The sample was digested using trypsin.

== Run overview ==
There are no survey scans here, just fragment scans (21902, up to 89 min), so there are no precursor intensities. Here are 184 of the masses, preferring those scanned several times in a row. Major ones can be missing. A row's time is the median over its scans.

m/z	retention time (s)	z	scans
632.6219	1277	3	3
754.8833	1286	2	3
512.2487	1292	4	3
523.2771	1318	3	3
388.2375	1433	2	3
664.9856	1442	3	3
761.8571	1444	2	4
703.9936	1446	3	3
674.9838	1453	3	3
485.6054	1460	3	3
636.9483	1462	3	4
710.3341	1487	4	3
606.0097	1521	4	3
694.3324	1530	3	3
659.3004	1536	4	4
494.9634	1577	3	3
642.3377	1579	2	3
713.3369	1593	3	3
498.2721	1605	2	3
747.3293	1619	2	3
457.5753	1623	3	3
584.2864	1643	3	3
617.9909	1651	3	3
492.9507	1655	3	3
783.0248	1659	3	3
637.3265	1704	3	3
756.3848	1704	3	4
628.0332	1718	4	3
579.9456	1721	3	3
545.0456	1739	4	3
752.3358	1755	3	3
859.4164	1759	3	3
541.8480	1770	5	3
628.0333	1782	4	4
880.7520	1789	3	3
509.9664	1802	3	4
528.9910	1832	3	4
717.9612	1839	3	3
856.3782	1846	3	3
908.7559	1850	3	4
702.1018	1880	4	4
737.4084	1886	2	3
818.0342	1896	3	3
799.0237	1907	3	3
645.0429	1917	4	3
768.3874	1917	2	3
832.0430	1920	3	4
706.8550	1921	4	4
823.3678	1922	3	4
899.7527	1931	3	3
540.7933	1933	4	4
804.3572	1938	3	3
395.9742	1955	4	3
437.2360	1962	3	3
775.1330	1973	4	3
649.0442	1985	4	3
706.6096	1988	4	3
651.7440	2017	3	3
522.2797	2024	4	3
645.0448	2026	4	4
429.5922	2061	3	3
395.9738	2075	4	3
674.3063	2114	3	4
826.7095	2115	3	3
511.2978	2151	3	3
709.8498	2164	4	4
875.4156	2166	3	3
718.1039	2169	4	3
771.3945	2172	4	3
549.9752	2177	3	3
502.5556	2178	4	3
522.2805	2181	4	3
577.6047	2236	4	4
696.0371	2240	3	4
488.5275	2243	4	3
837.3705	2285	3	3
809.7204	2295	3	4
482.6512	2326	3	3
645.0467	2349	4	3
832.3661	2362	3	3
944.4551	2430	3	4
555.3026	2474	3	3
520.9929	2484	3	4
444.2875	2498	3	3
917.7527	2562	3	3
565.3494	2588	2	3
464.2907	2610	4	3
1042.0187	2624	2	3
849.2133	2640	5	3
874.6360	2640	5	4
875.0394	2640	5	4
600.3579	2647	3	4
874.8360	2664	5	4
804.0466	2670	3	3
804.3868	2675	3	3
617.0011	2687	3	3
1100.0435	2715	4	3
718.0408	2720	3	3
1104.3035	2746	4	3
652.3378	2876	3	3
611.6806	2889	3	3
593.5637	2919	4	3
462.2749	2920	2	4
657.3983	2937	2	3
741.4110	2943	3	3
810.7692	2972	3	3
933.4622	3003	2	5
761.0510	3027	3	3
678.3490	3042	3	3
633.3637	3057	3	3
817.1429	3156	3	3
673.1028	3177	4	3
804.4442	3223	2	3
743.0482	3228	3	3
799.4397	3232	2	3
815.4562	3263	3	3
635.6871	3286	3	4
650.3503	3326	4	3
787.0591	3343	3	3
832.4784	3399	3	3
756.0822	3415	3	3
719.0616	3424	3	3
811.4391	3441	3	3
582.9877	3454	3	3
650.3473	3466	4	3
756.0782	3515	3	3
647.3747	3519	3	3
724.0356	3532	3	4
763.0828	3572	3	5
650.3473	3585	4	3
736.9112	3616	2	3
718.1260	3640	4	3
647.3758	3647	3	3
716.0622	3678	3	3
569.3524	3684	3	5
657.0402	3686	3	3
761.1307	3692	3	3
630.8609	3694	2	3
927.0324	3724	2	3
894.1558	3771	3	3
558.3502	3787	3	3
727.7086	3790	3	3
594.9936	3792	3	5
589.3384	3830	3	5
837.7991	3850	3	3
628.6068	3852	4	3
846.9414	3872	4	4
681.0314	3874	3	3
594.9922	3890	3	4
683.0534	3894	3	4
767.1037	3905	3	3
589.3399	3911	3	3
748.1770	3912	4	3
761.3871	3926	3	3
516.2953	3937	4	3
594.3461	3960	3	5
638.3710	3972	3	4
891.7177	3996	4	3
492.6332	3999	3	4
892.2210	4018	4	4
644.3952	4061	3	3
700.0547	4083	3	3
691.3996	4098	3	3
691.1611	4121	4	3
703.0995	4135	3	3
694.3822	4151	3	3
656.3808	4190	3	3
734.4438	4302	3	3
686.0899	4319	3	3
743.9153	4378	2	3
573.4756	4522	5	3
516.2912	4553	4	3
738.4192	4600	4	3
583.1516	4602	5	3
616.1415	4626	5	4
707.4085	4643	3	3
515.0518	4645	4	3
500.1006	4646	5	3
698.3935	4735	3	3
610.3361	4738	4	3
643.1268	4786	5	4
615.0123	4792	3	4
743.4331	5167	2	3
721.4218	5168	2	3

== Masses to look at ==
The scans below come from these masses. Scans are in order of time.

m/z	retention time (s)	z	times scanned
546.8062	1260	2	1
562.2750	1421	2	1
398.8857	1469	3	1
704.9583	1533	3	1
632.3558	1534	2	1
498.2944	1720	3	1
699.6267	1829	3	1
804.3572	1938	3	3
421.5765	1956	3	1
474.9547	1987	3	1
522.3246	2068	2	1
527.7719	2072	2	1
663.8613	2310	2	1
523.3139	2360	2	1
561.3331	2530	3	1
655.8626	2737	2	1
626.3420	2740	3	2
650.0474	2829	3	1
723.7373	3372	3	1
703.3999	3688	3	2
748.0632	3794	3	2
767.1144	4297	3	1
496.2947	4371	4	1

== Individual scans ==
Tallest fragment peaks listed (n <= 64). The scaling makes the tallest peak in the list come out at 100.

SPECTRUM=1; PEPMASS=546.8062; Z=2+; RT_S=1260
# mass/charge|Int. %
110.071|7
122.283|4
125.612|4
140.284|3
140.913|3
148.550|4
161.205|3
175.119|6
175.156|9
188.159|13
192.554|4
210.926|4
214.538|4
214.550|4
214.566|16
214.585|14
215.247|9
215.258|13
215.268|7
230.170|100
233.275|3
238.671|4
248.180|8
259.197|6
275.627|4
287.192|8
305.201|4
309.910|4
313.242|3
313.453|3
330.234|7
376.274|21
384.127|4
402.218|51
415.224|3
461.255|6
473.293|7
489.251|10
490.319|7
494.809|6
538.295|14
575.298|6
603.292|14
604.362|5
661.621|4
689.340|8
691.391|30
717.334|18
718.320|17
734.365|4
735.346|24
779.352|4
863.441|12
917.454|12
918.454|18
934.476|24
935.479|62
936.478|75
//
Peak identities: none made
Candidate: no confident match

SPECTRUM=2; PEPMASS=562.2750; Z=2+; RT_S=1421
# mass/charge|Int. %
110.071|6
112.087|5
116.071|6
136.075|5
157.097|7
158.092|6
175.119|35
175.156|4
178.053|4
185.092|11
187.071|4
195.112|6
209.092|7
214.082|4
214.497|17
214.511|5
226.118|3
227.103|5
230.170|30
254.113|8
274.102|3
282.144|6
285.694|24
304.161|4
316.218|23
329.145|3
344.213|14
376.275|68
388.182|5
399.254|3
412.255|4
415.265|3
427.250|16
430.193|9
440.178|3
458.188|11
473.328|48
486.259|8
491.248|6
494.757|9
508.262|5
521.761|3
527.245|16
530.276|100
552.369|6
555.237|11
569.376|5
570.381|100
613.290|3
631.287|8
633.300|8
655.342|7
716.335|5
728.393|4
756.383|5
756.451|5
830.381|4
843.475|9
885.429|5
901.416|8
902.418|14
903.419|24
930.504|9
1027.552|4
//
Peak identities:
175.119  y1 +R
304.161  y2 +E
633.300  y5 +PMT
344.213  b1 +[TMT6plex]-N
491.248  b2 +M[Oxidation]
158.092  y1-NH3
388.182  y3-NH3
716.335  y6-CH4SO
427.250  b2-CH4SO
655.342  b4-CH4SO
885.429  b6-CH4SO
316.218  a1
530.276  prec-CH4SO²⁺
112.087  imm(R-NH3)
230.170  tag ion
Candidate: [TMT6plex]-NM[Oxidation]PMTER (toss-up)

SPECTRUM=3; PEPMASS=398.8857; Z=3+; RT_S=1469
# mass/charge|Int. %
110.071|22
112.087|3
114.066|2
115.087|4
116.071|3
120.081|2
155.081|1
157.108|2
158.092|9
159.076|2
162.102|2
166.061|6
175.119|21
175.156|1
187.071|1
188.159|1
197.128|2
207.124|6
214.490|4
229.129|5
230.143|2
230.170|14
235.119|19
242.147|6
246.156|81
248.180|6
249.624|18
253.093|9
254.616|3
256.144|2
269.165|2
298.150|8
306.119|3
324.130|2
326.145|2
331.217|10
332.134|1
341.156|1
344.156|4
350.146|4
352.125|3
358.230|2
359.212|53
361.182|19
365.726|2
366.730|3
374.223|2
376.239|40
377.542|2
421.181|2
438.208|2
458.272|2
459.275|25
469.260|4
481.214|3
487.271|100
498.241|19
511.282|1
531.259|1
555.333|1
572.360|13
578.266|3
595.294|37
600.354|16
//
Peak identities:
175.119  y1 +R
246.156  y2 +A
361.182  y3 +D
498.241  y4 +H
249.624  y4²⁺
595.294  y5 +P
298.150  y5²⁺
359.212  b1 +[TMT6plex]-E
487.271  b2 +Q
600.354  b3 +I
157.108  y1-H2O
158.092  y1-NH3
229.129  y2-NH3
344.156  y3-NH3
481.214  y4-NH3
578.266  y5-NH3
469.260  b2-H2O
331.217  a1
459.275  a2
572.360  a3
159.076  int DA-CO
187.071  int DA
207.124  int PH-CO
235.119  int PH
242.147  int QI
253.093  int HD
324.130  int HDA
350.146  int PHD
421.181  int PHDA
110.071  imm(H)
112.087  imm(R-NH3)
230.170  tag ion
Candidate: [TMT6plex]-EQIPHDAR (near certain)

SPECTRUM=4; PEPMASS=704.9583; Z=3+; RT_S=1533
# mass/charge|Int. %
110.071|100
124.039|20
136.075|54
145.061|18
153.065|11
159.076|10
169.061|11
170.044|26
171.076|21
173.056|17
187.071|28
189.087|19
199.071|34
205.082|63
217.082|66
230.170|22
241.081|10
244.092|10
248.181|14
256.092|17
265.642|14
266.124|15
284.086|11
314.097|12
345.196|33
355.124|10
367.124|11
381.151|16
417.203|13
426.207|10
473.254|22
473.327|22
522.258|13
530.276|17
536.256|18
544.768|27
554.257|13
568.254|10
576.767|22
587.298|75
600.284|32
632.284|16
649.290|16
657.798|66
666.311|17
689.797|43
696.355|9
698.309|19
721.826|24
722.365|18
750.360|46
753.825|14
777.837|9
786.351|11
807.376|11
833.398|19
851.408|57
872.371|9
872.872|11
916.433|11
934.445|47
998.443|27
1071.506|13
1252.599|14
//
Peak identities:
205.082  y2 +DA
345.196  b1 +[TMT6plex]-D
473.254  b2 +Q
530.276  b3 +G
587.298  b4 +G
750.360  b5 +Y
851.408  b6 +T
998.443  b7 +M[Oxidation]
568.254  b8²⁺ +H
632.284  b9²⁺ +Q
689.797  b10²⁺ +D
753.825  b11²⁺ +Q
187.071  y2-H2O
833.398  b6-H2O
934.445  b7-CH4SO
1071.506  b8-CH4SO
722.365  a5
145.061  int GD-CO
173.056  int GD
189.087  int DT-CO
199.071  int DT-H2O
217.082  int DT
244.092  int QD
266.124  int HQ
381.151  int HQD
110.071  imm(H)
136.075  imm(Y)
230.170  tag ion
Candidate: [TMT6plex]-DQGGYTM[Oxidation]HQDQEGDTDA (near certain)

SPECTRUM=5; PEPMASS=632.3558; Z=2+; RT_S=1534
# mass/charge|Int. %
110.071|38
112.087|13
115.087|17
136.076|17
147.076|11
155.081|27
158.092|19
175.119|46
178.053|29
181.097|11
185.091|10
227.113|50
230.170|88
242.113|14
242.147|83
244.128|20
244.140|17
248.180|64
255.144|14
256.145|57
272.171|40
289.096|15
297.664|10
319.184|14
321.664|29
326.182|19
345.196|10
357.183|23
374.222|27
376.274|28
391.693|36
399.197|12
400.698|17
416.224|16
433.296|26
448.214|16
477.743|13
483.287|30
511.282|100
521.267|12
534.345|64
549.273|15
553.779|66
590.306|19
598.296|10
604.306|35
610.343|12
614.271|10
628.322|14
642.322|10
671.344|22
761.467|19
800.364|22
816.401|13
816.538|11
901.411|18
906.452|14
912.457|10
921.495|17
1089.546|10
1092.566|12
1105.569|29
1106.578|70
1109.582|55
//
Peak identities:
376.274  y1 +K[TMT6plex]
433.296  y2 +G
534.345  y3 +T
761.467  y5 +QV
921.495  y6 +C[Carbamidomethyl]
244.140  b2 +SR
227.113  b2-NH3
326.182  b3-NH3
614.271  b5-NH3
112.087  imm(R-NH3)
230.170  tag ion
Candidate: SRVC[Carbamidomethyl]QVTGK[TMT6plex] (very likely)

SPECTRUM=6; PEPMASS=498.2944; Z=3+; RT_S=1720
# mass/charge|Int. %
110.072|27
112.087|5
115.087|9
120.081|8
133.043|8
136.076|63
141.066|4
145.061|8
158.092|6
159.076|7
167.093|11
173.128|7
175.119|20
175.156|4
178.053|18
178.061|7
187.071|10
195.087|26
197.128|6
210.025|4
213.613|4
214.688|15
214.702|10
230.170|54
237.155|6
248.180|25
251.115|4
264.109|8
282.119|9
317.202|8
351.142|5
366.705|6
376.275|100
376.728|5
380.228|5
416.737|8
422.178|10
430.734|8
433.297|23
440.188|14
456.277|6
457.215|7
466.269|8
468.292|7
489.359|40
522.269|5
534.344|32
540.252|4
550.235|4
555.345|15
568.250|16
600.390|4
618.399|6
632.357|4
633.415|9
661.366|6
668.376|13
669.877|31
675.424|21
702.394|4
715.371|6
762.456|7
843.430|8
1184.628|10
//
Relative to scan 5, the neutral mass is about 229.16 Da heavier. The peaks in common include that scan's y1, y2 and y3.
Peak identities:
376.275  y1 +K[TMT6plex]
433.297  y2 +G
534.344  y3 +T
633.415  y4 +V
317.202  b1 +[TMT6plex]-S
237.155  b2²⁺ +R
366.705  b4²⁺ +VC[Carbamidomethyl]
430.734  b5²⁺ +Q
456.277  b2-NH3
555.345  b3-NH3
715.371  b4-NH3
843.430  b5-NH3
112.087  imm(R-NH3)
133.043  imm(C(cam))
230.170  tag ion
Candidate: [TMT6plex]-SRVC[Carbamidomethyl]QVTGK[TMT6plex] (near certain)

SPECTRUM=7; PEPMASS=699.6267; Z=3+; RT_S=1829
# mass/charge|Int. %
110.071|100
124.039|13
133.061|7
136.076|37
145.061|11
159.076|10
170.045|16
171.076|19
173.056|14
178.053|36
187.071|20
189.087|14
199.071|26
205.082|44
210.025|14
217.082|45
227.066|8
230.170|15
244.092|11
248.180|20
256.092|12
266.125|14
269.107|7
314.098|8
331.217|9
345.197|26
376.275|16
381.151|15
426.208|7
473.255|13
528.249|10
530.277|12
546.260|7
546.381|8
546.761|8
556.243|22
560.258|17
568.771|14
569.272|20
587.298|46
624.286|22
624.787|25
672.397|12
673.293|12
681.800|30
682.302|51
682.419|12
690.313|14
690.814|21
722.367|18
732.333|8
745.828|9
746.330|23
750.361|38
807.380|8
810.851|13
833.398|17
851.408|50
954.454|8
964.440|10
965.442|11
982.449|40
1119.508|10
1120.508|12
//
Against scan 4, this peptide measures about 15.99 Da lighter. Recurring here: scan 4's b1, b2, b3, b4, b5, b6 and y2. Moved by the same mass, divided by the ion's charge: that scan's b7 to 982.449, b8²⁺ to 560.258, b9²⁺ to 624.286, b10²⁺ to 681.800, b11²⁺ to 745.828.
Peak identities:
205.082  y2 +DA
345.197  b1 +[TMT6plex]-D
473.255  b2 +Q
530.277  b3 +G
587.298  b4 +G
750.361  b5 +Y
851.408  b6 +T
982.449  b7 +M
1119.508  b8 +H
560.258  b8²⁺
624.286  b9²⁺ +Q
681.800  b10²⁺ +D
745.828  b11²⁺ +Q
187.071  y2-H2O
833.398  b6-H2O
964.440  b7-H2O
673.293  b10-NH3²⁺
722.367  a5
954.454  a7
145.061  int GD-CO
173.056  int GD
189.087  int DT-CO
199.071  int DT-H2O
217.082  int DT
244.092  int QD
266.125  int HQ
269.107  int MH
381.151  int HQD
110.071  imm(H)
136.076  imm(Y)
230.170  tag ion
624.787  b9²⁺ 13C
965.442  b7-H2O 13C
1120.508  b8 13C
Candidate: [TMT6plex]-DQGGYTMHQDQEGDTDA (near certain)

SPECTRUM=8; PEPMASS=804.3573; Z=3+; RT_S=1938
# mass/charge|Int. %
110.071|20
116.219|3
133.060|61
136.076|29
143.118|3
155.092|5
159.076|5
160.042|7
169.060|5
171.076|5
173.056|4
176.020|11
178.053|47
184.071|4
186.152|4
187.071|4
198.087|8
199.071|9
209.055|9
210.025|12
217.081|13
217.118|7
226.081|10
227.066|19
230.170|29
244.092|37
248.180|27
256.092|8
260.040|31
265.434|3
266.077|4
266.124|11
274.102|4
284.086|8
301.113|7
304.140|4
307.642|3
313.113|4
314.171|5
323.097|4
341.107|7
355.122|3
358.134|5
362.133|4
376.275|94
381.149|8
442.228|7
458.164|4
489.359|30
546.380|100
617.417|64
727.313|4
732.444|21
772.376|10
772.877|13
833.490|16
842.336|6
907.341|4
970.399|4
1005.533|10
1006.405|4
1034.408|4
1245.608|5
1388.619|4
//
Peak identities: none made
Candidate: unassigned

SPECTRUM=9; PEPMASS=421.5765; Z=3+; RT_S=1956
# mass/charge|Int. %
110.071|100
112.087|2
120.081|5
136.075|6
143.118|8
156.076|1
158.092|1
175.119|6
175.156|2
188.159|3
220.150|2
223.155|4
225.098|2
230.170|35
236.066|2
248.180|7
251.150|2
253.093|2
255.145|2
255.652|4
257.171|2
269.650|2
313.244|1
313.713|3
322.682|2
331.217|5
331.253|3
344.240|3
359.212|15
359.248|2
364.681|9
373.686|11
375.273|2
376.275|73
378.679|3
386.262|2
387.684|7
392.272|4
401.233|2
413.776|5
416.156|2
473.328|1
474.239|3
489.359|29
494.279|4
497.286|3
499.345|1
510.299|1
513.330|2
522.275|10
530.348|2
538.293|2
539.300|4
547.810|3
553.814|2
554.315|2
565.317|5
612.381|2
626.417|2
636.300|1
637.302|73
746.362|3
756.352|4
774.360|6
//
Peak identities:
376.275  y1 +K[TMT6plex]
489.359  y2 +L
359.212  b1 +[TMT6plex]-E
774.360  b5
359.248  y1-NH3
539.300  b3-H2O
756.352  b5-H2O
331.217  a1
230.170  tag ion
Candidate: [TMT6plex]-EPTC[Carbamidomethyl]GLK[TMT6plex] (very likely)

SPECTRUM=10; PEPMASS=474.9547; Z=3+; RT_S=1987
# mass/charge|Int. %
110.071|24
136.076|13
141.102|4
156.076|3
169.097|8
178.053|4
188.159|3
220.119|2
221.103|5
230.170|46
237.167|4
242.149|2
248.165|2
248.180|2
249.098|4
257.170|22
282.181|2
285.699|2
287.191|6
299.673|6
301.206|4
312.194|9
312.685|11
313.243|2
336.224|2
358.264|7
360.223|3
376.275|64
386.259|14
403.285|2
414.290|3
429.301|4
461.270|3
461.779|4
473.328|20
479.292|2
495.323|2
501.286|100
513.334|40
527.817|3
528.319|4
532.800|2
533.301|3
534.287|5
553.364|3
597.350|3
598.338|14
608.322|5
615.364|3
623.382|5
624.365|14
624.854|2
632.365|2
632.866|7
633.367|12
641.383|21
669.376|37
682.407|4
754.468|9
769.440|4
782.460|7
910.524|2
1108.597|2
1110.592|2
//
Peak identities:
376.275  y1 +K[TMT6plex]
513.334  y2 +H
257.170  y2²⁺
754.468  y4 +LQ
287.191  b1 +[TMT6plex]-G
386.259  b2 +V
501.286  b3 +D
598.338  b4 +P
669.376  b5 +A
782.460  b6 +L
910.524  b7 +Q
495.323  y2-H2O
623.382  y3-H2O
624.365  y3-NH3
312.685  y3-NH3²⁺
358.264  a2
641.383  a5
141.102  int PA-CO
169.097  int PA
242.149  int LQ
282.181  int PAL
110.071  imm(H)
230.170  tag ion
Candidate: [TMT6plex]-GVDPALQHK[TMT6plex] (near certain)

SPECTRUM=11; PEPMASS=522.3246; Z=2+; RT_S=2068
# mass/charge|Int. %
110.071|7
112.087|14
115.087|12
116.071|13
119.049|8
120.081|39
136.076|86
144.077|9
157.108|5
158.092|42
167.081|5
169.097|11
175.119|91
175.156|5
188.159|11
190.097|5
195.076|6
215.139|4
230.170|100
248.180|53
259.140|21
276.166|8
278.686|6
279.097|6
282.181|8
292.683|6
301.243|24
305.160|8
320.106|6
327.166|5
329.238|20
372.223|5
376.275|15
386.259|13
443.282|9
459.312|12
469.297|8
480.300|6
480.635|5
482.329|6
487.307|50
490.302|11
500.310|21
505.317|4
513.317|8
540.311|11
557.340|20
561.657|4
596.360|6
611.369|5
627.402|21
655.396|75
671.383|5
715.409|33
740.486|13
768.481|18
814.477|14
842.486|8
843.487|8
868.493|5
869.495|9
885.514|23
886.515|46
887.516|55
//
Peak identities:
175.119  y1 +R
276.166  y2 +T
557.340  y5 +PAI
715.409  y7 +GT
329.238  b1 +[TMT6plex]-V
386.259  b2 +G
487.307  b3 +T
655.396  b5 +PA
768.481  b6 +I
157.108  y1-H2O
158.092  y1-NH3
259.140  y2-NH3
372.223  y3-NH3
540.311  y5-NH3
469.297  b3-H2O
301.243  a1
459.312  a3
627.402  a5
740.486  a6
513.317  prec-H2O²⁺
282.181  int PAI
327.166  int GTPA
112.087  imm(R-NH3)
230.170  tag ion
Candidate: [TMT6plex]-VGTPAITR (near certain)

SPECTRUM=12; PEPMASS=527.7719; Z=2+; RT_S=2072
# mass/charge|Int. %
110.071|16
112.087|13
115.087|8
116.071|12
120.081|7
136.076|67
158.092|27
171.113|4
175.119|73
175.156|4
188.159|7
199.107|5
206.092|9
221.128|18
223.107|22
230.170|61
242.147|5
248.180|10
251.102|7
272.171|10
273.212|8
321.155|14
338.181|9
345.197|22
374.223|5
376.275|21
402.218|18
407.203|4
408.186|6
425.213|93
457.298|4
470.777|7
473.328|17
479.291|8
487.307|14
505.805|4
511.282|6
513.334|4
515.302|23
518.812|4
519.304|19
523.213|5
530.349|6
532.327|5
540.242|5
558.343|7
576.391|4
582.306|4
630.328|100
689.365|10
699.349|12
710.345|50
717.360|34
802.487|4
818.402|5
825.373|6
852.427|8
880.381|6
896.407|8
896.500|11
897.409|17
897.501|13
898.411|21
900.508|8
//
Peak identities:
175.119  y1 +R
338.181  y2 +Y
425.213  y3 +S
540.242  y4 +D
710.345  y6 +GL
345.197  b1 +[TMT6plex]-D
402.218  b2 +G
515.302  b3 +L
630.328  b4 +D
717.360  b5 +S
158.092  y1-NH3
321.155  y2-NH3
407.203  y3-H2O
408.186  y3-NH3
523.213  y4-NH3
699.349  b5-H2O
374.223  a2
487.307  a3
689.365  a5
171.113  int GL
223.107  int SY-CO
251.102  int SY
112.087  imm(R-NH3)
136.076  imm(Y)
230.170  tag ion
Candidate: [TMT6plex]-DGLDSYR (near certain)

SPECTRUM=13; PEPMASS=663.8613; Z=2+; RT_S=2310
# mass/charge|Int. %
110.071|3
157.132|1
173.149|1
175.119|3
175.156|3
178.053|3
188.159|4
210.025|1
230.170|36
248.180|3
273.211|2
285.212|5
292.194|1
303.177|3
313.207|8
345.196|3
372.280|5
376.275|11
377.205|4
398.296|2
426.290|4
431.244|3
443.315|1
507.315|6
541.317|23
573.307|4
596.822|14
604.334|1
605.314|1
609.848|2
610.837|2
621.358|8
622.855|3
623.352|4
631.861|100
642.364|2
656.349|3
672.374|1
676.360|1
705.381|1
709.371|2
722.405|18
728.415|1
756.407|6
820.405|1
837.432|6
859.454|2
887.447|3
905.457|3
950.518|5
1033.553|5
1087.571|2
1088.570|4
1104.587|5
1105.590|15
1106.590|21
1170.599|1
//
Peak identities:
376.275  y1 +K[TMT6plex]
507.315  y2 +M
621.358  y3 +N
722.405  y4 +T
837.432  y5 +D
950.518  y6 +L
377.205  b1 +[TMT6plex]-M[Oxidation]
605.314  b3 +LD
820.405  b5 +TN
604.334  y3-NH3
705.381  y4-NH3
426.290  b2-CH4SO
541.317  b3-CH4SO
642.364  b4-CH4SO
756.407  b5-CH4SO
887.447  b6-CH4SO
631.861  prec-CH4SO²⁺
230.170  tag ion
Candidate: [TMT6plex]-M[Oxidation]LDTNMK[TMT6plex] (near certain)

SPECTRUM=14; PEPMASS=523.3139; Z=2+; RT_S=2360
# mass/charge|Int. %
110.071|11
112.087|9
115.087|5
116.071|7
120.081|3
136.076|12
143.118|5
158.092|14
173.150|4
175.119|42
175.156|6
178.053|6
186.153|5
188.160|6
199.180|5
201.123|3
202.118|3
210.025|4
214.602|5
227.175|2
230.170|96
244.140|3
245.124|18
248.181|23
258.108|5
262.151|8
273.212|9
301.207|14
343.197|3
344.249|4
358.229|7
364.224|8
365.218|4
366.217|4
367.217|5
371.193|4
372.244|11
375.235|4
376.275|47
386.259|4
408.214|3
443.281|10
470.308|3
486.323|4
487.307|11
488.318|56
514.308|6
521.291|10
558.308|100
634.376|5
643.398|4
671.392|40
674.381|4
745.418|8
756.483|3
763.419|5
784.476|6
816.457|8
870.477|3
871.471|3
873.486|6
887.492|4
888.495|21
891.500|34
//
Peak identities:
175.119  y1 +R
262.151  y2 +S
375.235  y3 +I
488.318  y4 +L
674.381  y6 +AD
745.418  y7 +A
301.207  b1 +[TMT6plex]-A
372.244  b2 +A
443.281  b3 +A
558.308  b4 +D
671.392  b5 +L
784.476  b6 +I
158.092  y1-NH3
244.140  y2-H2O
245.124  y2-NH3
470.308  y4-H2O
273.212  a1
344.249  a2
643.398  a5
756.483  a6
514.308  prec-H2O²⁺
199.180  int LI-CO
201.123  int IS
227.175  int LI
258.108  int AAD
371.193  int AADL
112.087  imm(R-NH3)
230.170  tag ion
Candidate: [TMT6plex]-AAADLISR (near certain)

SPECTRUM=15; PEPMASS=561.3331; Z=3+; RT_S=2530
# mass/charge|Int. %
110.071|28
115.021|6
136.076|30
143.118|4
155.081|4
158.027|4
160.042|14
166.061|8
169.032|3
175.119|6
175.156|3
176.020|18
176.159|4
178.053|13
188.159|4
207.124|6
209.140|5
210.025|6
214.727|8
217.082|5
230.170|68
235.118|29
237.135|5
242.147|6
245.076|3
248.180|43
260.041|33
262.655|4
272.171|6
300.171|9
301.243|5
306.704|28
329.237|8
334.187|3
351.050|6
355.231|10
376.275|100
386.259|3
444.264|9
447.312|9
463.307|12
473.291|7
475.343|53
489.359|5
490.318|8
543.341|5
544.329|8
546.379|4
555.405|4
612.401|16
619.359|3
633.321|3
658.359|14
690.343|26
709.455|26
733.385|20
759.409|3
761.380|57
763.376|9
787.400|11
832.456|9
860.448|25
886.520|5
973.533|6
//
Peak identities:
376.275  y1 +K[TMT6plex]
475.343  y2 +V
612.401  y3 +H
306.704  y3²⁺
709.455  y4 +P
355.231  y4²⁺
329.237  b1 +[TMT6plex]-V
386.259  b2 +G
473.291  b3 +S
633.321  b4 +C[Carbamidomethyl]
690.343  b5 +G
761.380  b6 +A
860.448  b7 +V
973.533  b8 +L
301.243  a1
733.385  a6
832.456  a7
207.124  int PH-CO
209.140  int HV-CO
235.118  int PH
237.135  int HV
334.187  int PHV
110.071  imm(H)
230.170  tag ion
Candidate: [TMT6plex]-VGSC[Carbamidomethyl]GAVLPHVK[TMT6plex] (near certain)

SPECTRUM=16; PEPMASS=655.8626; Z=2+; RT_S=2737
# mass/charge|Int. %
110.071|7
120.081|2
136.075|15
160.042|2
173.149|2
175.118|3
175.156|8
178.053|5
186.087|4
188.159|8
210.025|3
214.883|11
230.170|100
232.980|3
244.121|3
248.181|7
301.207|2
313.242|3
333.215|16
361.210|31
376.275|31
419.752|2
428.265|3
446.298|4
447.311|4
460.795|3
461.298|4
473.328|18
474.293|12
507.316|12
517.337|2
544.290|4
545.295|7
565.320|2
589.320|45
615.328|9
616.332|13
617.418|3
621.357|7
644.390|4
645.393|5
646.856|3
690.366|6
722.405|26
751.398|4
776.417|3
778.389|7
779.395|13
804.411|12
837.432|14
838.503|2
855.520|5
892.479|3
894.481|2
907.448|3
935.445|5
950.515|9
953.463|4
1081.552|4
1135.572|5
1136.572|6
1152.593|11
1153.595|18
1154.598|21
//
Compared with scan 13, the neutral mass is about 16.00 Da lighter. Recurring here: scan 13's y1, y2, y3, y4, y5 and y6. Moved by the same mass: scan 13's b1 to 361.210, b3 to 589.320, b5 to 804.411.
Peak identities:
376.275  y1 +K[TMT6plex]
507.316  y2 +M
621.357  y3 +N
722.405  y4 +T
837.432  y5 +D
950.515  y6 +L
361.210  b1 +[TMT6plex]-M
474.293  b2 +L
589.320  b3 +D
690.366  b4 +T
804.411  b5 +N
935.445  b6 +M
333.215  a1
446.298  a2
776.417  a5
646.856  prec-H2O²⁺
230.170  tag ion
Candidate: [TMT6plex]-MLDTNMK[TMT6plex] (near certain)
Looks chimeric with: [TMT6plex]-ANEAYLQGQLGNPK[TMT6plex], charge 3, m/z 654.37; its peaks: y2 473.328, b3 544.290, b4 615.328, y4 644.390, b5 778.389

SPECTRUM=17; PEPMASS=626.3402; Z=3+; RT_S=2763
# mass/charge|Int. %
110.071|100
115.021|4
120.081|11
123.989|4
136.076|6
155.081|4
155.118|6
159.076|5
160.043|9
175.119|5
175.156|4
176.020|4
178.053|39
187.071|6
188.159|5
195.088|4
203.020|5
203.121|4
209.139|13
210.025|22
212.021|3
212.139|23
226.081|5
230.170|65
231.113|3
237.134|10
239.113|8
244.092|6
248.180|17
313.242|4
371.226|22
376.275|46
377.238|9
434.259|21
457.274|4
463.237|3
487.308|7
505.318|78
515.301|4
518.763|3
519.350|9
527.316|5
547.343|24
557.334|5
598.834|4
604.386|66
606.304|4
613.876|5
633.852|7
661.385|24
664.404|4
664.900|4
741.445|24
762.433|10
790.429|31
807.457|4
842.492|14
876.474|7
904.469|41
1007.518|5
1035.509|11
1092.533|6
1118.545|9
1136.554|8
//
Peak identities:
376.275  y1 +K[TMT6plex]
505.318  y2 +E
604.386  y3 +V
741.445  y4 +H
371.226  y4²⁺
842.492  y5 +T
377.238  b1 +[TMT6plex]-F
434.259  b2 +G
547.343  b3 +I
661.385  b4 +N
790.429  b5 +E
904.469  b6 +N
1035.509  b7 +M
1136.554  b8 +T
487.308  y2-H2O
1118.545  b8-H2O
519.350  a3
762.433  a5
876.474  a6
1007.518  a7
209.139  int HV-CO
226.081  int NE-H2O
237.134  int HV
239.113  int TH
244.092  int NE
110.071  imm(H)
120.081  imm(F)
230.170  tag ion
Candidate: [TMT6plex]-FGINENMTHVEK[TMT6plex] (near certain)

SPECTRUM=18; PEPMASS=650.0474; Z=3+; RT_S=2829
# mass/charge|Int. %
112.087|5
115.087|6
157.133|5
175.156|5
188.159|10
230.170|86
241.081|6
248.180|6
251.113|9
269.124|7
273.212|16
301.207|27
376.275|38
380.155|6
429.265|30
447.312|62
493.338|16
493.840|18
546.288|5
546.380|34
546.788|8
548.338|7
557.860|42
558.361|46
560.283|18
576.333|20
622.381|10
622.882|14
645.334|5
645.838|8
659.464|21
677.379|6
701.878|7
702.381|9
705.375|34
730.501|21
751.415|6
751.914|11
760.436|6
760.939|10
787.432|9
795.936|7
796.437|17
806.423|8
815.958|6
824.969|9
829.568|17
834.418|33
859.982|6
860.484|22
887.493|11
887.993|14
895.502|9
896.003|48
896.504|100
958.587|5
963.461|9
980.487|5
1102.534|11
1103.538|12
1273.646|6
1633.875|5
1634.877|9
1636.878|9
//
Peak identities:
376.275  y1 +K[TMT6plex]
447.312  y2 +A
546.380  y3 +V
659.464  y4 +L
730.501  y5 +A
829.568  y6 +V
493.338  y7²⁺ +R
557.860  y8²⁺ +E
622.381  y9²⁺ +E
760.436  y11²⁺ +FE
301.207  b1 +[TMT6plex]-A
429.265  b2 +Q
576.333  b3 +F
705.375  b4 +E
834.418  b5 +E
963.461  b6 +E
560.283  b7²⁺ +R
645.334  b9²⁺ +VA
701.878  b10²⁺ +L
751.415  b11²⁺ +V
815.958  y12-NH3²⁺
1102.534  b7-NH3
273.212  a1
548.338  a3
677.379  a4
806.423  a5
112.087  imm(R-NH3)
230.170  tag ion
493.840  y7²⁺ 13C
558.361  y8²⁺ 13C
622.882  y9²⁺ 13C
645.838  b9²⁺ 13C
702.381  b10²⁺ 13C
751.914  b11²⁺ 13C
760.939  y11²⁺ 13C
1103.538  b7-NH3 13C
Candidate: [TMT6plex]-AQFEEERVALVAK[TMT6plex] (near certain)

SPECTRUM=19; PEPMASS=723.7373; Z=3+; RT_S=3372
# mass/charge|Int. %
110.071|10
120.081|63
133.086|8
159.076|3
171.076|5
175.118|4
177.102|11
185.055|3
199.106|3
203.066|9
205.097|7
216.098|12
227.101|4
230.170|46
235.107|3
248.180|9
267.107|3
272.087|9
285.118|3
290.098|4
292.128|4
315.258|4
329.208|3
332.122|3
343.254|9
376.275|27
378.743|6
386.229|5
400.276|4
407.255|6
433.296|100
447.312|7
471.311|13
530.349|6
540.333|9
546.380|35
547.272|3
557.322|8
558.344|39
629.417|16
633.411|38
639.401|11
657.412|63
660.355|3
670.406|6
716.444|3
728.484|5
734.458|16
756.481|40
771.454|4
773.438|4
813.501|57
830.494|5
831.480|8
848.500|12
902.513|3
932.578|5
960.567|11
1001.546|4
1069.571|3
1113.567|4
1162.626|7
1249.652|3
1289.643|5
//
Peak identities:
376.275  y1 +K[TMT6plex]
433.296  y2 +G
546.380  y3 +L
633.411  y4 +S
734.458  y5 +T
848.500  y6 +N
343.254  b1 +[TMT6plex]-L
400.276  b2 +G
471.311  b3 +A
558.344  b4 +S
657.412  b5 +V
756.481  b6 +V
813.501  b7 +G
960.567  b8 +F
1162.626  b10 +SD
1249.652  b11 +S
716.444  y5-H2O
830.494  y6-H2O
831.480  y6-NH3
902.513  y7-NH3
540.333  b4-H2O
639.401  b5-H2O
315.258  a1
530.349  a4
629.417  a5
728.484  a6
932.578  a8
159.076  int AS
177.102  int GF-CO
185.055  int SD-H2O
203.066  int SD
205.097  int GF
216.098  int NT
235.107  int FS
272.087  int SDS-H2O
290.098  int SDS
292.128  int GFS
120.081  imm(F)
230.170  tag ion
Candidate: [TMT6plex]-LGASVVGFSDSANTSLGK[TMT6plex] selected as M+1 (near certain)

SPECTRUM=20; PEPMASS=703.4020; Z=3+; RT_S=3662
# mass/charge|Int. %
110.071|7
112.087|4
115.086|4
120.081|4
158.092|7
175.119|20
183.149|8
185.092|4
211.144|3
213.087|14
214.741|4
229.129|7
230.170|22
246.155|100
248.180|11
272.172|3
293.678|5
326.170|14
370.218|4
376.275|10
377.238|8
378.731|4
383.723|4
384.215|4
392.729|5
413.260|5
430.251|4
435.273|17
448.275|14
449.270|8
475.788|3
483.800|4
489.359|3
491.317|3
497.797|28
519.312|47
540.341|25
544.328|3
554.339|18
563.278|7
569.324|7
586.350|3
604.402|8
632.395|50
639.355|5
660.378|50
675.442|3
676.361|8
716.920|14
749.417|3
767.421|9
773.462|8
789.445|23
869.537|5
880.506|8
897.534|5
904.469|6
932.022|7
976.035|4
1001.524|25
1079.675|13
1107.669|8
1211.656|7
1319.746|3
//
Peak identities:
175.119  y1 +R
246.155  y2 +A
563.278  y5 +TTD
676.361  y6 +L
789.445  y7 +L
904.469  y8 +D
1001.524  y9 +P
1211.656  y11 +PI
430.251  b2 +[TMT6plex]-AE
586.350  b3 +R
293.678  b3²⁺
392.729  b5²⁺ +PT
897.534  b6 +L
449.270  b6²⁺
497.797  b7²⁺ +P
1107.669  b8 +I
554.339  b8²⁺
1319.746  b10 +PD
660.378  b10²⁺
716.920  b11²⁺ +L
773.462  b12²⁺ +L
932.022  b15²⁺ +TTD
158.092  y1-NH3
229.129  y2-NH3
569.324  b3-NH3
767.421  b5-NH3
383.723  b5-H2O²⁺
384.215  b5-NH3²⁺
880.506  b6-NH3
869.537  a6
1079.675  a8
183.149  int LP-CO
185.092  int PD-CO
211.144  int LP
213.087  int PD
326.170  int IPD
112.087  imm(R-NH3)
230.170  tag ion
Candidate: [TMT6plex]-AERPTLPIPDLLTTDAR (near certain)

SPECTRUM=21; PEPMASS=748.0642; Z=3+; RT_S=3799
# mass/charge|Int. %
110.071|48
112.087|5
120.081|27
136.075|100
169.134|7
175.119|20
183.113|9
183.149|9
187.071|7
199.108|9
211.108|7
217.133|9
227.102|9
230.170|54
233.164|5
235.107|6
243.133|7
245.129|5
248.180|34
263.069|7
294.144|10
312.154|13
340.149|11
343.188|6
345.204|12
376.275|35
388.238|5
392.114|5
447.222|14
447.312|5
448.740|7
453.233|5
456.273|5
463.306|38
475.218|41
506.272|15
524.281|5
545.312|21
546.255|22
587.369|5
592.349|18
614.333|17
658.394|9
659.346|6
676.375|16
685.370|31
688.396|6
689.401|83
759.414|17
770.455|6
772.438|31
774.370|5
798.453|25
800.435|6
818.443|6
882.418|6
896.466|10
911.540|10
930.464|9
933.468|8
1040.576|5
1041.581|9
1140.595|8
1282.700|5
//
Peak identities:
175.119  y1 +R
506.272  y4 +PFS
676.375  y6 +GL
388.238  b2 +[TMT6plex]-TG
614.333  b4 +PE
685.370  b5 +A
798.453  b6 +I
911.540  b7 +L
1040.576  b8 +E
1282.700  b10 +LE
659.346  y6-NH3
759.414  y7-CH4SO
896.466  y8-CH4SO
770.455  a6
110.071  imm(H)
112.087  imm(R-NH3)
120.081  imm(F)
230.170  tag ion
Candidate: [TMT6plex]-TGPEAILELEHM[Oxidation]GLPFSR (near certain)
Looks chimeric with: [TMT6plex]-SLDINPFSPIGVDEQQVR, charge 3, m/z 748.40; its peaks: b3 545.312, b4 658.394, b5 772.438, y6 774.370, y8 930.464, y10 1140.595

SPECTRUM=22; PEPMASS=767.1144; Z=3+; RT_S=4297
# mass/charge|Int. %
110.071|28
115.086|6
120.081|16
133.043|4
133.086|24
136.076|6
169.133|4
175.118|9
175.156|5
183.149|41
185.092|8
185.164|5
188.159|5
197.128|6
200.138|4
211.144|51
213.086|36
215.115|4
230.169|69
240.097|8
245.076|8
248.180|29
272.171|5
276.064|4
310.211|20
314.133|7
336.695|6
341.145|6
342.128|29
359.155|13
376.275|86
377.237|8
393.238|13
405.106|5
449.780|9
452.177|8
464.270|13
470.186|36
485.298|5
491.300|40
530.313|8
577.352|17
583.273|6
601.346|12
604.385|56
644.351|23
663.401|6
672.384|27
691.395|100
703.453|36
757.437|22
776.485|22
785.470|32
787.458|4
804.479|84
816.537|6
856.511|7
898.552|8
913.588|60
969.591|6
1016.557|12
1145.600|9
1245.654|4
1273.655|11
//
Peak identities:
376.275  y1 +K[TMT6plex]
491.300  y2 +D
604.385  y3 +I
703.453  y4 +V
816.537  y5 +L
913.588  y6 +P
377.237  b1 +[TMT6plex]-F
464.270  b2 +S
577.352  b3 +L
691.395  b4 +N
804.479  b5 +L
1016.557  b7 +PD
1145.600  b8 +E
1273.655  b9 +Q
787.458  b5-NH3
663.401  a4
776.485  a5
1245.654  a9
183.149  int LP-CO
185.092  int PD-CO
211.144  int LP
213.086  int PD
245.076  int DE
310.211  int PLV
342.128  int PDE
470.186  int PDEQ
583.273  int PDEQI
120.081  imm(F)
230.169  tag ion
Candidate: [TMT6plex]-FSLNLPDEQIPLVIDK[TMT6plex] (near certain)

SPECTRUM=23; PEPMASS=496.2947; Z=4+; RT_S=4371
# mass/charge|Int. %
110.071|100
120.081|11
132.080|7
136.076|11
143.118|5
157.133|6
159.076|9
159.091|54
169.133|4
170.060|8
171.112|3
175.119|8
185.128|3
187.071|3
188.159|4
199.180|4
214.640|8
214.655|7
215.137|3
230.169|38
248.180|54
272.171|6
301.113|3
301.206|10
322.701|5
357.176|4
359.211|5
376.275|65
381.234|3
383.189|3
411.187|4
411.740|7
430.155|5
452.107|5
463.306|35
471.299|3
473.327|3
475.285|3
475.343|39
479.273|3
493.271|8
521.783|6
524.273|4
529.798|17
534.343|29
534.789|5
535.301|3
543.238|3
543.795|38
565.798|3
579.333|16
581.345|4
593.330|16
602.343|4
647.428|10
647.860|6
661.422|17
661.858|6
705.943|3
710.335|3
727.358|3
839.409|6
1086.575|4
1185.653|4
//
Peak identities: none made
Candidate: unassigned

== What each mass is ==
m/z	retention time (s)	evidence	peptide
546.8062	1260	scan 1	unassigned
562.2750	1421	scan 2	[TMT6plex]-NM[Oxidation]PMTER (uncertain)
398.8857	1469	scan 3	[TMT6plex]-EQIPHDAR
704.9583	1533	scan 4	[TMT6plex]-DQGGYTM[Oxidation]HQDQEGDTDA
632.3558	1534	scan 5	SRVC[Carbamidomethyl]QVTGK[TMT6plex]
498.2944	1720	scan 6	[TMT6plex]-SRVC[Carbamidomethyl]QVTGK[TMT6plex]
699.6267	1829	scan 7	[TMT6plex]-DQGGYTMHQDQEGDTDA
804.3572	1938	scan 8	unassigned
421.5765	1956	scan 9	[TMT6plex]-EPTC[Carbamidomethyl]GLK[TMT6plex]
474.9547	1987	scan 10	[TMT6plex]-GVDPALQHK[TMT6plex]
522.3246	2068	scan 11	[TMT6plex]-VGTPAITR
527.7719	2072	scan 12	[TMT6plex]-DGLDSYR
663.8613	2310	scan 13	[TMT6plex]-M[Oxidation]LDTNMK[TMT6plex]
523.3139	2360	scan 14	[TMT6plex]-AAADLISR
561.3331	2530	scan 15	[TMT6plex]-VGSC[Carbamidomethyl]GAVLPHVK[TMT6plex]
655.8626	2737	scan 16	[TMT6plex]-MLDTNMK[TMT6plex]
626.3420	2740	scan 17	[TMT6plex]-FGINENMTHVEK[TMT6plex]
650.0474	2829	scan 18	[TMT6plex]-AQFEEERVALVAK[TMT6plex]
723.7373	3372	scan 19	[TMT6plex]-LGASVVGFSDSANTSLGK[TMT6plex] selected as M+1
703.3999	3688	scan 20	[TMT6plex]-AERPTLPIPDLLTTDAR
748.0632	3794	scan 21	[TMT6plex]-TGPEAILELEHM[Oxidation]GLPFSR
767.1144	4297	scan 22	[TMT6plex]-FSLNLPDEQIPLVIDK[TMT6plex]
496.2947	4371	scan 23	unassigned